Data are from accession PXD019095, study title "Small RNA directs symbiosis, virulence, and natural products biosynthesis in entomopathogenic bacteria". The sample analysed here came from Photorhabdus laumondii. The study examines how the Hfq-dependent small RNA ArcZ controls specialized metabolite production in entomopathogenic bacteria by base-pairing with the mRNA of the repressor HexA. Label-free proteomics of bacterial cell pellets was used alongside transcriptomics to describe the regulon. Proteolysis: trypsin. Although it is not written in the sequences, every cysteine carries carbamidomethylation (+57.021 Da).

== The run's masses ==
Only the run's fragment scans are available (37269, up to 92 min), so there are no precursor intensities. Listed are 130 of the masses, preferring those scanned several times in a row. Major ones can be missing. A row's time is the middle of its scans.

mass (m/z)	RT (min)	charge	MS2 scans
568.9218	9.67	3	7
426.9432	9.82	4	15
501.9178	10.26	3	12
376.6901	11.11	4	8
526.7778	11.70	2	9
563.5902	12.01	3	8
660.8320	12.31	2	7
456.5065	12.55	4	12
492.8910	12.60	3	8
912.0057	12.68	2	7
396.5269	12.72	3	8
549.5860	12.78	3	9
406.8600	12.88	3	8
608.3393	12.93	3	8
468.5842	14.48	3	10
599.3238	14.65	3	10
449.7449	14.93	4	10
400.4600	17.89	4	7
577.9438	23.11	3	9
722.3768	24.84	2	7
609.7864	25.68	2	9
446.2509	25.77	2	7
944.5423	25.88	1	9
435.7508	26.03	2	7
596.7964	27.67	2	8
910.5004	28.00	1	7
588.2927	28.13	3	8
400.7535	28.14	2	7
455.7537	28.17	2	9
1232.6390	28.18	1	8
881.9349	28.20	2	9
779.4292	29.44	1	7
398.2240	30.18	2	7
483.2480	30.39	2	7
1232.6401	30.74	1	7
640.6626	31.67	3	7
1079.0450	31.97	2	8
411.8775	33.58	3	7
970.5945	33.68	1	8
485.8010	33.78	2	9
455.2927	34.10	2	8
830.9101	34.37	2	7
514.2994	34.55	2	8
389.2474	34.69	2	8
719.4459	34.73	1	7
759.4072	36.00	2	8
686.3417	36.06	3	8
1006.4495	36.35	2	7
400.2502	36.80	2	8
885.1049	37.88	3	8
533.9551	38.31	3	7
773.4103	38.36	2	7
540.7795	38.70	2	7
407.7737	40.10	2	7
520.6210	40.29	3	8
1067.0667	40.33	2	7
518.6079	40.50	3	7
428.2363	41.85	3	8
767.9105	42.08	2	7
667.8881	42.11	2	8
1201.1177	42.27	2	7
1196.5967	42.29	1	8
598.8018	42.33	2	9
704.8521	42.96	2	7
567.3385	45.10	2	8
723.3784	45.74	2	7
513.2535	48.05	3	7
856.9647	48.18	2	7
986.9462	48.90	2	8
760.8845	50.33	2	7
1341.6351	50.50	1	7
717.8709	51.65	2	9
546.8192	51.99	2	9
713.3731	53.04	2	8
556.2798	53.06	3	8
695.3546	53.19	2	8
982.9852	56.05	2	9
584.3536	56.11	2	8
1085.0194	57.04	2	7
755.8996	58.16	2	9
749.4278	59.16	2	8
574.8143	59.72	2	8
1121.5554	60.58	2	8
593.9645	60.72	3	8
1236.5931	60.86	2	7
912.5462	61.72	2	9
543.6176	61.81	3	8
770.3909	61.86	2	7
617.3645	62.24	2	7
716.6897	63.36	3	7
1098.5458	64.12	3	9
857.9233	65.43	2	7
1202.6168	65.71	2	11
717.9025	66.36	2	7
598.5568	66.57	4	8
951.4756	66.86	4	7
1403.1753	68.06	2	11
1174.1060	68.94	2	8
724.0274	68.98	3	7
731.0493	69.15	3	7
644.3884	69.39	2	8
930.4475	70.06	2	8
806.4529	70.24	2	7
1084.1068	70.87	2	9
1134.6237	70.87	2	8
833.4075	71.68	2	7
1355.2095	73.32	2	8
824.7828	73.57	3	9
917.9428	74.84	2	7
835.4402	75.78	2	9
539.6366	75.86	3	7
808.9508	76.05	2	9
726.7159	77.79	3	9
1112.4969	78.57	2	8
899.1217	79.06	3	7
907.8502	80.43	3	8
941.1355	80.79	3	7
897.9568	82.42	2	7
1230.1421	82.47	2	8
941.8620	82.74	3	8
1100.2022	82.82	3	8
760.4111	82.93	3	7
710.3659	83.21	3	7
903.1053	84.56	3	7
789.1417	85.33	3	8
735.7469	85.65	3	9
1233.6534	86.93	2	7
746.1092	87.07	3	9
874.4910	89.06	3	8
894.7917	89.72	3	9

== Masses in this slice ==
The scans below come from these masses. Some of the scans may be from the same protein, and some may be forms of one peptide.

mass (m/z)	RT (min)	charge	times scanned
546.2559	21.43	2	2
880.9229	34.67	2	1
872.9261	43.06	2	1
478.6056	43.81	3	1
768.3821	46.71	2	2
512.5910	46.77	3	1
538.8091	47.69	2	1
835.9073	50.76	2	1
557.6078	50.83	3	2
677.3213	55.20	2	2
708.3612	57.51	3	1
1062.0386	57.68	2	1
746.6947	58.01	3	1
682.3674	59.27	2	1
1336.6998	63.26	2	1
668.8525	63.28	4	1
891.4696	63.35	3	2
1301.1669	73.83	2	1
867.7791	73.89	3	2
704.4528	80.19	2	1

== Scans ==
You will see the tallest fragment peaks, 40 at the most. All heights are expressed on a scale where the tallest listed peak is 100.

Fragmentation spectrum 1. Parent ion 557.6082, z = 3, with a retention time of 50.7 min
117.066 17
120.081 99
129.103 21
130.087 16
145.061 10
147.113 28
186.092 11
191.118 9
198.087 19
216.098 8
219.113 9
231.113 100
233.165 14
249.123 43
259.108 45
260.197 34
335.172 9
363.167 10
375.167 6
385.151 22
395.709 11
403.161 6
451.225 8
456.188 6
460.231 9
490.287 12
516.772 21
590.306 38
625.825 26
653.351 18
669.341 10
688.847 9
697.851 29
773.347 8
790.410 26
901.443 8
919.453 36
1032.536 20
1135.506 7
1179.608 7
Top candidate: EFGSAFIEHYTELK (99%)
Explained peaks:
imm. F 120.08
b2-18 259.11
a2 249.12
y9^2+ 590.31
y7 919.45
y2 260.20
y12^2+ 697.85
y1 147.11
y6 790.41
y10^2+ 625.83
y8^2+ 516.77
y1-18 129.10
y8 1032.54
int(GSA-18) 198.09
y5 653.35
int(GS-28) 117.07
y1-17 130.09
y4 490.29
y6^2+ 395.71
int(GS) 145.06
int(FGSA) 363.17
y11^2+ 669.34
int(AF-28) 191.12
int(AF) 219.11
y7^2+ 460.23
y12-18^2+ 688.85
y7-18 901.44
int(GSA) 216.10
y7-18^2+ 451.23
y9 1179.61
b4-18 403.16

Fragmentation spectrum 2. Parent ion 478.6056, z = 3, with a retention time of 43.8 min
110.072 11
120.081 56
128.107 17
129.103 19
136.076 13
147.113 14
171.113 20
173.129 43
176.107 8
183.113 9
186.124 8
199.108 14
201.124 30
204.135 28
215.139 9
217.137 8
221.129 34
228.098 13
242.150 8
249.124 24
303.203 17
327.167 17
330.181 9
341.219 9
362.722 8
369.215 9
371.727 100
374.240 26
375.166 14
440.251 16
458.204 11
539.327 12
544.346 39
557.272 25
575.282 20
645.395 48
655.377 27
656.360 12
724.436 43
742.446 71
Top candidate: VTFTGSVPTGIAVGK (99%)
Explained peaks:
y8^2+ 371.73
y8 742.45
imm. F 120.08
y7 645.40
a2 173.13
y8-18 724.44
y6 544.35
int(TF-28) 221.13
b2 201.12
y2 204.14
y4 374.24
int(TF) 249.12
b6-18 575.28
int(GI) 171.11
y1-18 129.10
y3 303.20
int(PTGIA) 440.25
int(PT) 199.11
y1 147.11
int(PTGIAV) 539.33
b2-18 183.11
int(GIAV) 341.22
int(PTGI) 369.22
b3-18 330.18
y8-18^2+ 362.72
int(GIA) 242.15
y2-18 186.12

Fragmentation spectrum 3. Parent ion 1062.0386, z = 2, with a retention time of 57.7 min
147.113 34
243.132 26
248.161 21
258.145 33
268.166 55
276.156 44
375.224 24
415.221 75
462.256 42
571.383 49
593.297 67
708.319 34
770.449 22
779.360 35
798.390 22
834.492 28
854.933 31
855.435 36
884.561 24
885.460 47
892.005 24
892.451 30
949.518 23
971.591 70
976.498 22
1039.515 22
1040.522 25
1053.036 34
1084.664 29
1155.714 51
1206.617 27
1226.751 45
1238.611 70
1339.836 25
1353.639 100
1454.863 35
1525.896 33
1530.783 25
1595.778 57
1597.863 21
Top candidate: ATLELGGKN(+0.98)GAAFLADMSVEK (99%)
Explained peaks:
y13 1353.64
b4 415.22
y12 1238.61
y5 593.30
y16 1595.78
b3-18 268.17
y2 276.16
y4 462.26
y17^2+ M+1 855.44
y7 779.36
y6 708.32
p-18^2+ 1053.04
y1 147.11
y2-18 258.15
y17^2+ 854.93
y8 892.45
int(LE) 243.13
y9 M+1 1040.52
b16 1530.78
y3 375.22
y9 1039.52
y16^2+ 798.39

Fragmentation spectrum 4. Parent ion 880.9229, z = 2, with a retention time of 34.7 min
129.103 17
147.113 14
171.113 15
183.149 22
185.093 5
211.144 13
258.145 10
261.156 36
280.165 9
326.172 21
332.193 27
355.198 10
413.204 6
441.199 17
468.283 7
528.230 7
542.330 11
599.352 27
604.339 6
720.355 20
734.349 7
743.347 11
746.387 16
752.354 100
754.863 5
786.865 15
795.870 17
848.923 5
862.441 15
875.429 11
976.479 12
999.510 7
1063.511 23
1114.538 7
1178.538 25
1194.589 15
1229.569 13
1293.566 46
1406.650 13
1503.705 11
Top candidate: IGSPLDDSTEM(+15.99)GPLANK (99%)
Explained peaks:
y14^2+ 752.35
y12 1293.57
y2 261.16
y3 332.19
y6 599.35
y11 1178.54
y10 1063.51
int(PL-28) 183.15
int(PLD) 326.17
y14-64^2+ 720.36
y15^2+ 795.87
int(PLDD) 441.20
y1-18 129.10
y7 746.39
y15-18^2+ 786.87
b2 171.11
y1 147.11
y13 1406.65
int(PL) 211.14
y12-64 1229.57
y9 976.48
y14-18^2+ 743.35
y8 875.43
y5 542.33
y14 1503.71
b4 355.20
b3 258.15
b5 468.28
y10-64 999.51
int(PLDDS) 528.23
y11-64 1114.54
int(SPLD) 413.20
p-64^2+ 848.92
int(SP) 185.09

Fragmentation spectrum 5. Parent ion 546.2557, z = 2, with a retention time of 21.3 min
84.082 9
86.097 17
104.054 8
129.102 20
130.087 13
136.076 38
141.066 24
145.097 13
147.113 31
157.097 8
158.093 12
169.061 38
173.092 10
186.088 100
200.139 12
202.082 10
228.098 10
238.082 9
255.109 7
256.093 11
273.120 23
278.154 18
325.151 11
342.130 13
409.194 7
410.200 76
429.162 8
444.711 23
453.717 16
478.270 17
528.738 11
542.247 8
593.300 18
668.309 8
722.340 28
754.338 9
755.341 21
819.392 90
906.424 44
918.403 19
Top candidate: ANSPEDSLMK (99%)
Explained peaks:
b2 186.09
y7 819.39
y7^2+ 410.20
y8 906.42
b2-17 169.06
y1 147.11
y6 722.34
b3 273.12
y8-18^2+ 444.71
y1-18 129.10
y2 278.15
y5 593.30
y4 478.27
imm. L/I 86.10
y8^2+ 453.72
int(PED) 342.13
y1-17 130.09
a2 158.09
b3-17 256.09
int(NS) 202.08
imm. K-17 84.08
int(PEDSL) 542.25
int(SPED) 429.16
imm. M 104.05
b3-18 255.11

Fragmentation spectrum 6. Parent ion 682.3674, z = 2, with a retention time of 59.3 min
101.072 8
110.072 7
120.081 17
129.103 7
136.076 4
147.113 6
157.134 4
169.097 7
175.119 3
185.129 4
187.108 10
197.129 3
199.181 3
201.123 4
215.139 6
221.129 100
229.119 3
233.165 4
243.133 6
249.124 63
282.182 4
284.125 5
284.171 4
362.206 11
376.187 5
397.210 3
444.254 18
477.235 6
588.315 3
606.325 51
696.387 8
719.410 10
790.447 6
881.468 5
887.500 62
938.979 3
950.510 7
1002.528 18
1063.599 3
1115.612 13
Top candidate: TFLDPALPFGGTK (99%)
Explained peaks:
a2 221.13
b2 249.12
y9 887.50
y6 606.33
y9^2+ 444.25
b9 1002.53
imm. F 120.08
y11 1115.61
b3 362.21
y7 719.41
int(PA) 169.10
y1-18 129.10
b4 477.24
y8 790.45
y1 147.11
int(FLD) 376.19
int(DPA) 284.13
int(PAL) 282.18
int(AL) 185.13
int(AL-28) 157.13
int(LD-28) 201.12
int(LD) 229.12
y6-18 588.32
int(LDPA) 397.21

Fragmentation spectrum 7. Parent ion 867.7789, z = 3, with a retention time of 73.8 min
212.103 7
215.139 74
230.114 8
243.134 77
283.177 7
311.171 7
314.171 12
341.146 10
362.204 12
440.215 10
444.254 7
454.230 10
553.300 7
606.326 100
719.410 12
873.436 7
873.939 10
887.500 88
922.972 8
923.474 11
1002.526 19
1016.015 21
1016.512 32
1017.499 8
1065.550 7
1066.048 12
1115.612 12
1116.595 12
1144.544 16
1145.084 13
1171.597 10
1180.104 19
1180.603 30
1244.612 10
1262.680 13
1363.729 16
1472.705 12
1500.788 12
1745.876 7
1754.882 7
Compared with scan 6, the neutral mass is about 1237.59 Da heavier. Recurring here: scan 6's y6, y7, y9, y9^2+ and y11.
Top candidate: IEAGTVWVNMHTFLDPALPFGGTK (99%)
Explained peaks:
y6 606.33
y9 887.50
b2 243.13
a2 215.14
y18^2+ M+1 1016.51
y22^2+ M+1 1180.60
y18^2+ 1016.02
y22^2+ 1180.10
y10 1002.53
y13 1363.73
y12 1262.68
y19^2+ M+1 1066.05
y7 719.41
y11 1115.61
y4 362.20
b3 314.17
y14 1500.79
y17^2+ M+1 923.47
b5-18 454.23
y16^2+ M+1 873.94
y23^2+ 1244.61
y22-17^2+ 1171.60
int(AGT) 230.11
y17^2+ 922.97
y19^2+ 1065.55
y16 1745.88
y16^2+ 873.44
y9^2+ 444.25
int(AGT-18) 212.10
b6-18 553.30

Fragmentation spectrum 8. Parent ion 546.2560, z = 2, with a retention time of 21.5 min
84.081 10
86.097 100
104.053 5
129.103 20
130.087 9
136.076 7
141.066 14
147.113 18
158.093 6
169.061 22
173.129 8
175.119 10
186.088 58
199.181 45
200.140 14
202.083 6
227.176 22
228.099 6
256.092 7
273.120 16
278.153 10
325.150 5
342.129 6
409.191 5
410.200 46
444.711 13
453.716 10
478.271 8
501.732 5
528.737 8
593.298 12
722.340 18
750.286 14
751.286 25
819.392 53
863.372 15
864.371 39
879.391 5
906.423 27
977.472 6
Same precursor as scan 5 and at about the same time. The peaks in common include scan 5's y2, y4, y5, y6, y7, y7^2+, y8 and y8^2+.
Top candidate: ANSPEDSLMK (99%)
Explained peaks:
imm. L/I 86.10
b2 186.09
y7 819.39
y7^2+ 410.20
y8 906.42
b2-17 169.06
y1-18 129.10
y1 147.11
y6 722.34
b3 273.12
y8-18^2+ 444.71
y5 593.30
imm. K-17 84.08
y2 278.15
y8^2+ 453.72
y1-17 130.09
y4 478.27
b3-17 256.09
int(PED) 342.13
a2 158.09
int(NS) 202.08
imm. M 104.05
y9-18^2+ 501.73

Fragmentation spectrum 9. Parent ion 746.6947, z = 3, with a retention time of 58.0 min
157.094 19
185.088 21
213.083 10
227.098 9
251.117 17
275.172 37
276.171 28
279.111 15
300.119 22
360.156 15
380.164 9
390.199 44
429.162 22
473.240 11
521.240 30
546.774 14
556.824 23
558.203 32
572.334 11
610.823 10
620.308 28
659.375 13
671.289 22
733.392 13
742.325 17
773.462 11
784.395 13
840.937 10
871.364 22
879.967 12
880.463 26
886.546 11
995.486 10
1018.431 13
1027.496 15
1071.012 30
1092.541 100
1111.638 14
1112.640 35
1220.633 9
Top candidate: no peptide assigned

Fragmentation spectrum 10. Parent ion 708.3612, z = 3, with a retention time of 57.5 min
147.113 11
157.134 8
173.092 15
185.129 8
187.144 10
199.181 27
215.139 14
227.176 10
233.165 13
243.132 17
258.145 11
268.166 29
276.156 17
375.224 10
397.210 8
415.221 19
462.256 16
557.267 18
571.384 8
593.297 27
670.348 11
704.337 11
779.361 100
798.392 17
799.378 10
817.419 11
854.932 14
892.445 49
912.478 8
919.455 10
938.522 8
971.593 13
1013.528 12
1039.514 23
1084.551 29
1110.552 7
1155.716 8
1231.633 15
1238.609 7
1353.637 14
The same neutral mass as scan 3, in a different charge state and at about the same time. Shared peaks include that scan's y5, y7, y8, y9, y12, y13, y16^2+ and y17^2+.
Top candidate: ATLELGGKN(+0.98)GAAFLADMSVEK (98%)
Explained peaks:
y7 779.36
y8 892.45
b3-18 268.17
y5 593.30
y9 1039.51
b4 415.22
int(LE) 243.13
y2 276.16
y16^2+ 798.39
y4 462.26
b13 1231.63
b2 173.09
y17^2+ 854.93
y13 1353.64
int(TL) 215.14
b11 1013.53
y1 147.11
y2-18 258.15
y18^2+ 919.46
int(TL-28) 187.14
y3 375.22
int(LA-28) 157.13
int(LA) 185.13
b4-18 397.21
y12 1238.61
y10 1110.55

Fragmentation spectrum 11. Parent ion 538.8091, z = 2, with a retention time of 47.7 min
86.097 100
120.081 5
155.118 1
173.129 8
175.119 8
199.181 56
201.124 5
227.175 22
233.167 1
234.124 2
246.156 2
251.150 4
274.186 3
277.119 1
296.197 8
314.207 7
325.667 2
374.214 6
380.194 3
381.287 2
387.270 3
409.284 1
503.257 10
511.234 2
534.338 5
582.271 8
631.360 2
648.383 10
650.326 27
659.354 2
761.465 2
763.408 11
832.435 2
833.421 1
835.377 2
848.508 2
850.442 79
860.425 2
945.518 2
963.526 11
Top candidate: ILSLFEQAR (99%)
Explained peaks:
imm. L/I 86.10
y7 850.44
a2 199.18
y5 650.33
b2 227.18
y6 763.41
y8 963.53
y4 503.26
b3-18 296.20
int(LS-28) 173.13
y1 175.12
b3 314.21
y3 374.21
int(LS) 201.12
imm. F 120.08
y2 246.16
y8-18 945.52
y5^2+ 325.67
y7-18 832.44
y7-17 833.42
int(FE) 277.12
b4-18 409.28
Further peaks fit a co-eluting peptide: LHEMAPSSLNFIVR/3 at m/z 538.62, with b2 251.15, y2 274.19, b3 380.19, y3 387.27, b4 511.23, y4 534.34, b5 582.27, y5 648.38, y6 761.47, y7 848.51

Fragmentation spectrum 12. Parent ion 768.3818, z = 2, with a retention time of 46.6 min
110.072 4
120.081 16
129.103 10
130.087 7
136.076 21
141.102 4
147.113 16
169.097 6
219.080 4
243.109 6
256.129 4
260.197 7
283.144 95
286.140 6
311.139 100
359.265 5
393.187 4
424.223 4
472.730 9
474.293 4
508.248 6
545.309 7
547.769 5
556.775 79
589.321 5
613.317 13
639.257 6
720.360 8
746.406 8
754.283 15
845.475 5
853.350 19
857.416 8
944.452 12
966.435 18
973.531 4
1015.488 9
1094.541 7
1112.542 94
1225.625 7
Top candidate: FYIPASHMDDVLK (99%)
Explained peaks:
b2 311.14
a2 283.14
y10 1112.54
y10^2+ 556.78
imm. Y 136.08
y1 147.11
imm. F 120.08
y11^2+ 613.32
y8 944.45
y1-18 129.10
y9 1015.49
y8^2+ 472.73
y6 720.36
y7 857.42
y11 1225.63
y10-18 1094.54
y1-17 130.09
y2 260.20
y9^2+ 508.25
int(PASHMD) 639.26
int(PA) 169.10
y10-18^2+ 547.77
y3 359.27
y5 589.32
int(PA-28) 141.10
b3 424.22
int(PASH) 393.19
y4 474.29
imm. H 110.07
int(PAS) 256.13

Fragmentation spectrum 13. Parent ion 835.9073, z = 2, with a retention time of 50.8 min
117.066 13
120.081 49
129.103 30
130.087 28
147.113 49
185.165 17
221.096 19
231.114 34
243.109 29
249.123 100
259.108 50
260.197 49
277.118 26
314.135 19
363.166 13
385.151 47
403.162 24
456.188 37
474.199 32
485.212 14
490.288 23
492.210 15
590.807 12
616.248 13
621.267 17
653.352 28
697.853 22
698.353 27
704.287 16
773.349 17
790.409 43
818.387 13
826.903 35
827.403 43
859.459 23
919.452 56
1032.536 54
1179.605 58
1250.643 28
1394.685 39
The same neutral mass as scan 1, in a different charge state and at about the same time. Recurring here: that scan's y2, y4, y5, y6, y7, y8, y9 and y12^2+.
Top candidate: EFGSAFIEHYTELK (99%)
Explained peaks:
a2 249.12
y9 1179.61
y7 919.45
y8 1032.54
b2-18 259.11
imm. F 120.08
y2 260.20
y1 147.11
p-18^2+ M+1 827.40
y6 790.41
y12 1394.69
p-18^2+ 826.90
b5-18 474.20
y1-18 129.10
y1-17 130.09
y10 1250.64
y5 653.35
y12^2+ M+1 698.35
b2 277.12
b4-18 403.16
y4 490.29
y12^2+ 697.85
b6-18 621.27
b5 492.21
int(FGSA) 363.17

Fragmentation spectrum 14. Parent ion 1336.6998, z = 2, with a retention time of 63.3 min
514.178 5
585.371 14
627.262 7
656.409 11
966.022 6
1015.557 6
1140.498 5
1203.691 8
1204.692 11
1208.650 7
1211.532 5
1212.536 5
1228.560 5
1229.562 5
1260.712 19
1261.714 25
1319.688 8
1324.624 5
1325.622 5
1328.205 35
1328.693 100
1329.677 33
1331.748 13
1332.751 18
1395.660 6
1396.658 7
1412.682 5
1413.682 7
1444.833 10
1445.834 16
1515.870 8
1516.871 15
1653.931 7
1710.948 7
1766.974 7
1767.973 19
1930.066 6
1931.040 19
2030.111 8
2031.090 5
Top candidate: QEGSEIVYGGHALAGPGFFVAPTVIR (90%)
Explained peaks:
y12 M+1 1261.71
y12 1260.71
y13 M+1 1332.75
y14 M+1 1445.83
y15 M+1 1516.87
y5 585.37
y13 1331.75
y11 M+1 1204.69
y6 656.41
y14 1444.83
y15 1515.87
y11 1203.69
y18 1766.97
b6-17 627.26
b14 M+1 1413.68
b14-17 M+1 1396.66
b14-17 1395.66
b13-17 M+1 1325.62
b12-17 M+1 1212.54
b5-17 514.18
b13-17 1324.62
b12-17 1211.53
b12 M+1 1229.56
b14 1412.68
b12 1228.56
b11-17 1140.50

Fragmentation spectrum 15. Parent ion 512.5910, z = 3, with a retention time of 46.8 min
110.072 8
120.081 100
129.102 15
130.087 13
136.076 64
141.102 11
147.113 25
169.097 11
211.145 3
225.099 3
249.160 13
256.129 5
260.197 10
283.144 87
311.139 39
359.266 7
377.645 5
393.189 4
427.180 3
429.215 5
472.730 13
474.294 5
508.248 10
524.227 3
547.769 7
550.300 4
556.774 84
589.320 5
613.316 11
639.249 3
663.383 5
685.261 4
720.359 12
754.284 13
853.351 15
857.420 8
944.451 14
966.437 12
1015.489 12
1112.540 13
Same neutral mass as scan 12, in a different charge state and at about the same time. Shared peaks include scan 12's y7, y8, y8^2+, y9, y9^2+, y10, y10^2+ and y11^2+.
Top candidate: FYIPASHMDDVLK (99%)
Explained peaks:
imm. F 120.08
a2 283.14
y10^2+ 556.77
imm. Y 136.08
b2 311.14
y1 147.11
y1-18 129.10
y8 944.45
y8^2+ 472.73
y1-17 130.09
y10 1112.54
y6 720.36
y9 1015.49
int(PA) 169.10
y11^2+ 613.32
int(PA-28) 141.10
y2 260.20
y9^2+ 508.25
y7 857.42
imm. H 110.07
y3 359.27
y10-18^2+ 547.77
y7^2+ 429.22
int(PAS) 256.13
y5 589.32
y4 474.29
int(PASH) 393.19
int(PASHMD) 639.25
int(ASHM) 427.18
int(IP) 211.15
int(PASHM) 524.23
int(SH) 225.10

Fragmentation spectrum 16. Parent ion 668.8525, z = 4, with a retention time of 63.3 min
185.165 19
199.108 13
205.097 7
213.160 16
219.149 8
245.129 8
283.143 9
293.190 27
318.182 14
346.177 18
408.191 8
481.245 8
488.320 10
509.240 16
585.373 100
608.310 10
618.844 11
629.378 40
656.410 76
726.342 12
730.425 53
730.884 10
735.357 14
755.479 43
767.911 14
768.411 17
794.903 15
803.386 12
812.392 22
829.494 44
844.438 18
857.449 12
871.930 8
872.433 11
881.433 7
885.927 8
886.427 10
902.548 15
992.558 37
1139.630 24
Top candidate: QEGSEIVYGGHALAGPGFFVAPTVIR (90%)
Explained peaks:
y5 585.37
y6 656.41
y7 755.48
y5^2+ 293.19
b17^2+ 812.39
int(IV-28) 185.17
int(IV) 213.16
y8 902.55
int(FVA) 318.18
b15^2+ 735.36
int(PT) 199.11
b17-18^2+ 803.39
b18^2+ M+1 886.43
y4 488.32
int(AGPG) 283.14
b18^2+ 885.93
int(GF) 205.10

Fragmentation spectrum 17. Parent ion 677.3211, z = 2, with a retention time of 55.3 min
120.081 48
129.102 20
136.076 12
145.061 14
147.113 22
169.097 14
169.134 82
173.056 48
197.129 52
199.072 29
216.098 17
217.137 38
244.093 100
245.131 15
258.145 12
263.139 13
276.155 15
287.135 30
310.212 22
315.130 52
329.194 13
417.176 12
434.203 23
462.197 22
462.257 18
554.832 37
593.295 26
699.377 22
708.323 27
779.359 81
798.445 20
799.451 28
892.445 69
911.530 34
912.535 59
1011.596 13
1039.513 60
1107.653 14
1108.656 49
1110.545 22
Relative to scan 10, the neutral mass is about 769.43 Da lighter. The peaks in common include that scan's y1, y2, y4, y5, y7, y8, y9 and y10. Moved by the same mass: scan 10's b11 to 244.09 (b3 here), b13 to 462.20 (b5 here).
Top candidate: N(+0.98)GAAFLADMSVEK (98%)
Explained peaks:
b3 244.09
y7 779.36
y8 892.45
y9 1039.51
b4 315.13
imm. F 120.08
b2 173.06
a4 287.14
y6 708.32
y5 593.30
a5 434.20
y1 147.11
b5 462.20
y10 1110.55
y1-18 129.10
y4 462.26
a3 216.10
y2 276.16
a2 145.06
y2-18 258.15

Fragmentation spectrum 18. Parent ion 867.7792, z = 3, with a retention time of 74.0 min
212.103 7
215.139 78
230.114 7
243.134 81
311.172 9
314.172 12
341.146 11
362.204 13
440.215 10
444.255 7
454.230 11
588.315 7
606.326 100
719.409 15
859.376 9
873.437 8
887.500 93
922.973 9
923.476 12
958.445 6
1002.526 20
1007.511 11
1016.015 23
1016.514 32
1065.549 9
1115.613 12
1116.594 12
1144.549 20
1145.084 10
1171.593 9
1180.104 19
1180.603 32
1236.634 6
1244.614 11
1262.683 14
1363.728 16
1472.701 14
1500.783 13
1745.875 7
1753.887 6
Same precursor as scan 7 and at about the same time. Shared peaks include scan 7's y14, y16, y16^2+, y17^2+, y18^2+, y19^2+, y22^2+ and y23^2+.
Top candidate: IEAGTVWVNMHTFLDPALPFGGTK (99%)
Explained peaks:
y6 606.33
y9 887.50
b2 243.13
a2 215.14
y18^2+ M+1 1016.51
y22^2+ M+1 1180.60
y18^2+ 1016.02
y10 1002.53
y22^2+ 1180.10
y13 1363.73
y7 719.41
y12 1262.68
y14 1500.78
y4 362.20
y11 1115.61
b3 314.17
y17^2+ M+1 923.48
y23^2+ 1244.61
b5-18 454.23
y17^2+ 922.97
y19^2+ 1065.55
y22-17^2+ 1171.59
y16^2+ 873.44
y6-18 588.32
int(AGT) 230.11
y9^2+ 444.26
int(AGT-18) 212.10
y16 1745.88

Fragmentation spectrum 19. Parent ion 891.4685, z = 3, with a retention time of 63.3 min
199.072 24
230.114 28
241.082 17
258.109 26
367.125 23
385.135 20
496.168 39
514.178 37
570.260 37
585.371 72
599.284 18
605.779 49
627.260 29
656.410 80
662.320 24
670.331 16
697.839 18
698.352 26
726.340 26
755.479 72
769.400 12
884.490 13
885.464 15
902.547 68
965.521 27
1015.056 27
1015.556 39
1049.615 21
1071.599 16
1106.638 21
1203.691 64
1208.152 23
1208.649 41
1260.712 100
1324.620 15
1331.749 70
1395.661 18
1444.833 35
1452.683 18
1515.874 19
The same neutral mass as scan 14, at another charge and at about the same time. Shared peaks include scan 14's y5, y6, y11, y12, y13, y14 and y15.
Top candidate: QEGSEIVYGGHALAGPGFFVAPTVIR (99%)
Explained peaks:
y12 1260.71
y6 656.41
y7 755.48
y5 585.37
y13 1331.75
y8 902.55
y11 1203.69
b12-18^2+ 605.78
y24^2+ M+1 1208.65
y20^2+ M+1 1015.56
b5-17 514.18
b11-18^2+ 570.26
y14 1444.83
b6-17 627.26
a2 230.11
y20^2+ 1015.06
y19^2+ 965.52
b2 258.11
b14-18^2+ M+1 698.35
b13-18^2+ 662.32
y24^2+ 1208.15
y9 1049.62
y10 1106.64
b4-17 385.14
y15 1515.87
b14-17 1395.66
b14-18^2+ 697.84
b15-17 1452.68
b2-17 241.08
y21^2+ 1071.60
p-18^3+ 885.46
b13-17 1324.62

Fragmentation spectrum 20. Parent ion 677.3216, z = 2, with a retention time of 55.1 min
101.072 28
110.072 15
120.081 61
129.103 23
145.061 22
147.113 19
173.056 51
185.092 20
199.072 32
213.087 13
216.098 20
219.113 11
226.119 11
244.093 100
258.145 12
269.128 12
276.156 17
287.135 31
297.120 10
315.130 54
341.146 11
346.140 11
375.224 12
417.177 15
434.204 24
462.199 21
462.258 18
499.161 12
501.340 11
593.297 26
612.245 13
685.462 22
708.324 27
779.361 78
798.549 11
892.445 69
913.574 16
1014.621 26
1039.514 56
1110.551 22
Same precursor as scan 17 and at about the same time. Recurring here: that scan's y2, y4, y5, y6, y7, y8, y9 and y10.
Top candidate: N(+0.98)GAAFLADMSVEK (98%)
Explained peaks:
b3 244.09
y7 779.36
y8 892.45
imm. F 120.08
y9 1039.51
b4 315.13
b2 173.06
a4 287.14
y6 708.32
y5 593.30
a5 434.20
y1-18 129.10
a2 145.06
y10 1110.55
b5 462.20
a3 216.10
y1 147.11
y4 462.26
y2 276.16
y3 375.22
y2-18 258.15
int(AF) 219.11
b4-18 297.12

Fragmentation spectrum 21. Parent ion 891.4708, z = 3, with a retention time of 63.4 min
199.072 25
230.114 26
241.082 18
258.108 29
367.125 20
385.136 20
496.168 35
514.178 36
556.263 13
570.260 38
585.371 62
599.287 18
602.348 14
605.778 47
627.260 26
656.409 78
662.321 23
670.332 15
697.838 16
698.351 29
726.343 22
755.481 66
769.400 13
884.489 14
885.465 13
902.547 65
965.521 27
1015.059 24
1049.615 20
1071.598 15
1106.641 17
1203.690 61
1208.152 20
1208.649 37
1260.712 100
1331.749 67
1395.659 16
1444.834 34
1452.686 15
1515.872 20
The same neutral mass as scan 14, at another charge and at about the same time. Recurring here: that scan's y5, y6, y11, y12, y13, y14 and y15.
Top candidate: QEGSEIVYGGHALAGPGFFVAPTVIR (99%)
Explained peaks:
y12 1260.71
y6 656.41
y13 1331.75
y7 755.48
y8 902.55
y5 585.37
y11 1203.69
b12-18^2+ 605.78
b11-18^2+ 570.26
y24^2+ M+1 1208.65
b5-17 514.18
y14 1444.83
b2 258.11
y19^2+ 965.52
b6-17 627.26
a2 230.11
y20^2+ 1015.06
b13-18^2+ 662.32
y24^2+ 1208.15
y15 1515.87
y9 1049.62
b4-17 385.14
b2-17 241.08
y10 1106.64
b14-18^2+ 697.84
b14-17 1395.66
b15-17 1452.69
y21^2+ 1071.60
y11^2+ 602.35
p-18^3+ 885.47

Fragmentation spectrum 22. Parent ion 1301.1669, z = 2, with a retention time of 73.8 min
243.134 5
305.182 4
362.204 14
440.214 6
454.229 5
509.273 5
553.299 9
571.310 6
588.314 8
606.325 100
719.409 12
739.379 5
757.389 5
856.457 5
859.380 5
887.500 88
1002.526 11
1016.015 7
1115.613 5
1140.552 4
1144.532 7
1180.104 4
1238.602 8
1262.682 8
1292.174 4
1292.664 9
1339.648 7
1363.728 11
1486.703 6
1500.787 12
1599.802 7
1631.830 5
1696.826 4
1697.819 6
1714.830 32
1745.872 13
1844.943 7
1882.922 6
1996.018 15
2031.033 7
Same neutral mass as scan 18, at another charge and at about the same time. The peaks in common include that scan's y10, y11, y12, y13, y14, y16, y18^2+ and y22^2+.
Top candidate: IEAGTVWVNMHTFLDPALPFGGTK (99%)
Explained peaks:
y6 606.33
y9 887.50
b15 1714.83
b18 1996.02
y4 362.20
y16 1745.87
y7 719.41
y14 1500.79
y10 1002.53
y13 1363.73
b6-18 553.30
y12 1262.68
y6-18 588.31
b11 1238.60
y18 2031.03
b14 1599.80
y17 1844.94
b12 1339.65
y18^2+ 1016.02
b6 571.31
b15-18 M+1 1697.82
b17 1882.92
y11 1115.61
b5-18 454.23
b7 757.39
y15 1631.83
b7-18 739.38
b8 856.46
b2 243.13
y5 509.27
y3 305.18
b15-18 1696.83
y22^2+ 1180.10

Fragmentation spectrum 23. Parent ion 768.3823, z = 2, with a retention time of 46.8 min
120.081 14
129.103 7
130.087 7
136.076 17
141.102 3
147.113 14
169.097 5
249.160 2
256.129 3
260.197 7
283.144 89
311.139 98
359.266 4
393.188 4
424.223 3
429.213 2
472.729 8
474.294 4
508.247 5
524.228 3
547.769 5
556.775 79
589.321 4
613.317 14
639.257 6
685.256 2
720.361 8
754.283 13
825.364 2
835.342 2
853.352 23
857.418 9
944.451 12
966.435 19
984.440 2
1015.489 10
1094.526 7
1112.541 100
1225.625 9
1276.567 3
The same precursor as scan 12 and at about the same time. Recurring here: that scan's y8, y8^2+, y9, y9^2+, y10, y10^2+, y11 and y11^2+.
Top candidate: FYIPASHMDDVLK (99%)
Explained peaks:
y10 1112.54
b2 311.14
a2 283.14
y10^2+ 556.78
imm. Y 136.08
imm. F 120.08
y11^2+ 613.32
y1 147.11
y8 944.45
y9 1015.49
y7 857.42
y11 1225.63
y6 720.36
y8^2+ 472.73
y1-17 130.09
y2 260.20
y10-18 1094.53
y1-18 129.10
int(PASHMD) 639.26
y9^2+ 508.25
y10-18^2+ 547.77
int(PA) 169.10
y3 359.27
y5 589.32
y4 474.29
int(PASH) 393.19
int(PA-28) 141.10
int(PAS) 256.13
int(PASHM) 524.23
b3 424.22
b11 1276.57
y7^2+ 429.21

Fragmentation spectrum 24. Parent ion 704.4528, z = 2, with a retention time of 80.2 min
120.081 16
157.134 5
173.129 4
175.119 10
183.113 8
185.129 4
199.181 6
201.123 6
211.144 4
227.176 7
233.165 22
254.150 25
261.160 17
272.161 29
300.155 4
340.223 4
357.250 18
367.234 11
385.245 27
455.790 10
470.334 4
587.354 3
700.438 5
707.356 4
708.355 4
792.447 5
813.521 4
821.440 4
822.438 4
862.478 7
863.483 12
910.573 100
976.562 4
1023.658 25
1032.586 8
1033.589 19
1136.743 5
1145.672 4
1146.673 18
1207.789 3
Top candidate: LSAILPLIELAVR (99%)
Explained peaks:
y8 910.57
b3 272.16
b4 385.25
y9 1023.66
b3-18 254.15
a4 357.25
b4-18 367.23
y8^2+ 455.79
y1 175.12
b2-18 183.11
int(IL) 227.18
int(IL-28) 199.18
b2 201.12
y10 1136.74
int(AI-28) 157.13
y6 700.44
int(AI) 185.13
int(LP) 211.14
a2 173.13
y7 813.52
y11 1207.79
y5 587.35

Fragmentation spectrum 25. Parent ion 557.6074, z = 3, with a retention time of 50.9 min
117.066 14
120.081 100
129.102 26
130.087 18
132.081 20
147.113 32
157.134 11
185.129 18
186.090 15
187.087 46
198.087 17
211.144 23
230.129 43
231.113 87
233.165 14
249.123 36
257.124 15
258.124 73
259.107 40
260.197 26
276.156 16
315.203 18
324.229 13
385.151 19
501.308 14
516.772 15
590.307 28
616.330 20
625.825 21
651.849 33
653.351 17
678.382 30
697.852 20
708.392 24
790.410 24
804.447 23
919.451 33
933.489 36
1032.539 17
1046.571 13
The same neutral mass as scan 13, in a different charge state and at about the same time. Shared peaks include scan 13's y1, y2, y5, y6, y7, y8 and y12^2+.
Top candidate: EFGSAFIEHYTELK (99%)
Explained peaks:
imm. F 120.08
b2-18 259.11
a2 249.12
y7 919.45
y1 147.11
y9^2+ 590.31
y1-18 129.10
y2 260.20
y6 790.41
y10^2+ 625.83
y12^2+ 697.85
y1-17 130.09
y8 1032.54
y5 653.35
y8^2+ 516.77

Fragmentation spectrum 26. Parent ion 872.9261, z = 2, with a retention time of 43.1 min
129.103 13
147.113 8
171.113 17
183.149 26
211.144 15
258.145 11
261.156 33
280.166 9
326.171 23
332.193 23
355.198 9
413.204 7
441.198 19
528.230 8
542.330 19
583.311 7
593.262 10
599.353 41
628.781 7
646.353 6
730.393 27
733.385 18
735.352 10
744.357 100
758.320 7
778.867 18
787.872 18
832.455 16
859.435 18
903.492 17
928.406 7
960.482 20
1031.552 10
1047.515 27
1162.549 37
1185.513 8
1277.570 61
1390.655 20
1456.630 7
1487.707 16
Relative to scan 4, this peptide measures about 15.99 Da lighter. Shared peaks include scan 4's b2, b3, b4, y1, y2, y3, y5 and y6. Shifted by that mass: scan 4's y7 to 730.39, y8 to 859.44, y9 to 960.48, y10 to 1047.52, y11 to 1162.55.
Top candidate: IGSPLDDSTEMGPLANK (99%)
Explained peaks:
y14^2+ 744.36
y12 1277.57
y6 599.35
y11 1162.55
y2 261.16
y10 1047.52
y7 730.39
int(PL-28) 183.15
y3 332.19
int(PLD) 326.17
y9 960.48
y13 1390.66
int(PLDD) 441.20
y5 542.33
y15-18^2+ 778.87
y15^2+ 787.87
y8 859.44
b2 171.11
y14 1487.71
int(PL) 211.14
y1-18 129.10
b3 258.15
y14-18^2+ 735.35
b4 355.20
y1 147.11
int(PLDDS) 528.23
b12-18 1185.51
b6 583.31
int(SPLD) 413.20
Further peaks fit a co-eluting peptide: ERQEQQEQEAAEMQAVSAIAESR/3 at m/z 873.41, with y6 646.35, y7 733.39, y8 832.46, y9 903.49, b7 928.41, y10 1031.55, b12 1456.63

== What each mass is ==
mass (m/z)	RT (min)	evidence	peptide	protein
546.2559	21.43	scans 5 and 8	ANSPEDSLMK	Aldehyde dehydrogenase family protein (A0A6L9JTV6)
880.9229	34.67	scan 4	IGSPLDDSTEM(+15.99)GPLANK	Aldehyde dehydrogenase family protein (A0A6L9JTV6)
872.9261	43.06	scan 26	IGSPLDDSTEMGPLANK	Aldehyde dehydrogenase family protein (A0A6L9JTV6)
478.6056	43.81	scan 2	VTFTGSVPTGIAVGK	Aldehyde dehydrogenase family protein (A0A6L9JTV6)
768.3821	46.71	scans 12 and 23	FYIPASHMDDVLK	Aldehyde dehydrogenase family protein (A0A6L9JTV6)
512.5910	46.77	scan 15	FYIPASHMDDVLK	Aldehyde dehydrogenase family protein (A0A6L9JTV6)
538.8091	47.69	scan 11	ILSLFEQAR	Aldehyde dehydrogenase family protein (A0A6L9JTV6)
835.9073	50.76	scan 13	EFGSAFIEHYTELK	Aldehyde dehydrogenase family protein (A0A6L9JTV6)
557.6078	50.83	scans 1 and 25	EFGSAFIEHYTELK	Aldehyde dehydrogenase family protein (A0A6L9JTV6)
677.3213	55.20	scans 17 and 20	N(+0.98)GAAFLADMSVEK	Aldehyde dehydrogenase family protein (A0A6L9JTV6)
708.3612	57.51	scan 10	ATLELGGKN(+0.98)GAAFLADMSVEK	Aldehyde dehydrogenase family protein (A0A6L9JTV6)
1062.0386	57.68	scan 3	ATLELGGKN(+0.98)GAAFLADMSVEK	Aldehyde dehydrogenase family protein (A0A6L9JTV6)
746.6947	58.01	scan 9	unassigned	-
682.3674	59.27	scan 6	TFLDPALPFGGTK	Aldehyde dehydrogenase family protein (A0A6L9JTV6)
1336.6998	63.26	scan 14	QEGSEIVYGGHALAGPGFFVAPTVIR	Aldehyde dehydrogenase family protein (A0A6L9JTV6)
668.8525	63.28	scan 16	QEGSEIVYGGHALAGPGFFVAPTVIR	Aldehyde dehydrogenase family protein (A0A6L9JTV6)
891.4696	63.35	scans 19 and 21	QEGSEIVYGGHALAGPGFFVAPTVIR	Aldehyde dehydrogenase family protein (A0A6L9JTV6)
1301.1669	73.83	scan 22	IEAGTVWVNMHTFLDPALPFGGTK	Aldehyde dehydrogenase family protein (A0A6L9JTV6)
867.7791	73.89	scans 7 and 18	IEAGTVWVNMHTFLDPALPFGGTK	Aldehyde dehydrogenase family protein (A0A6L9JTV6)
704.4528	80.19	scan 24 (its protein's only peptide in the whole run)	LSAILPLIELAVR	Helix-turn-helix transcriptional regulator (A0A6L9JRB8) (rests on one peptide)

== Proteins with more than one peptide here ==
- Scans 1, 2, 3, 4, 5, 6, 7, 8, 10, 11, 12, 13, 14, 15, 16, 17, 18, 19, 20, 21, 22, 23, 25 and 26: 11 peptides of Aldehyde dehydrogenase family protein (GPY51_15610, A0A6L9JTV6). These scans cover residues 243-257, 267-287, 310-322, 333-349, 355-399, 448-471 and 478-491 of its 497 residues.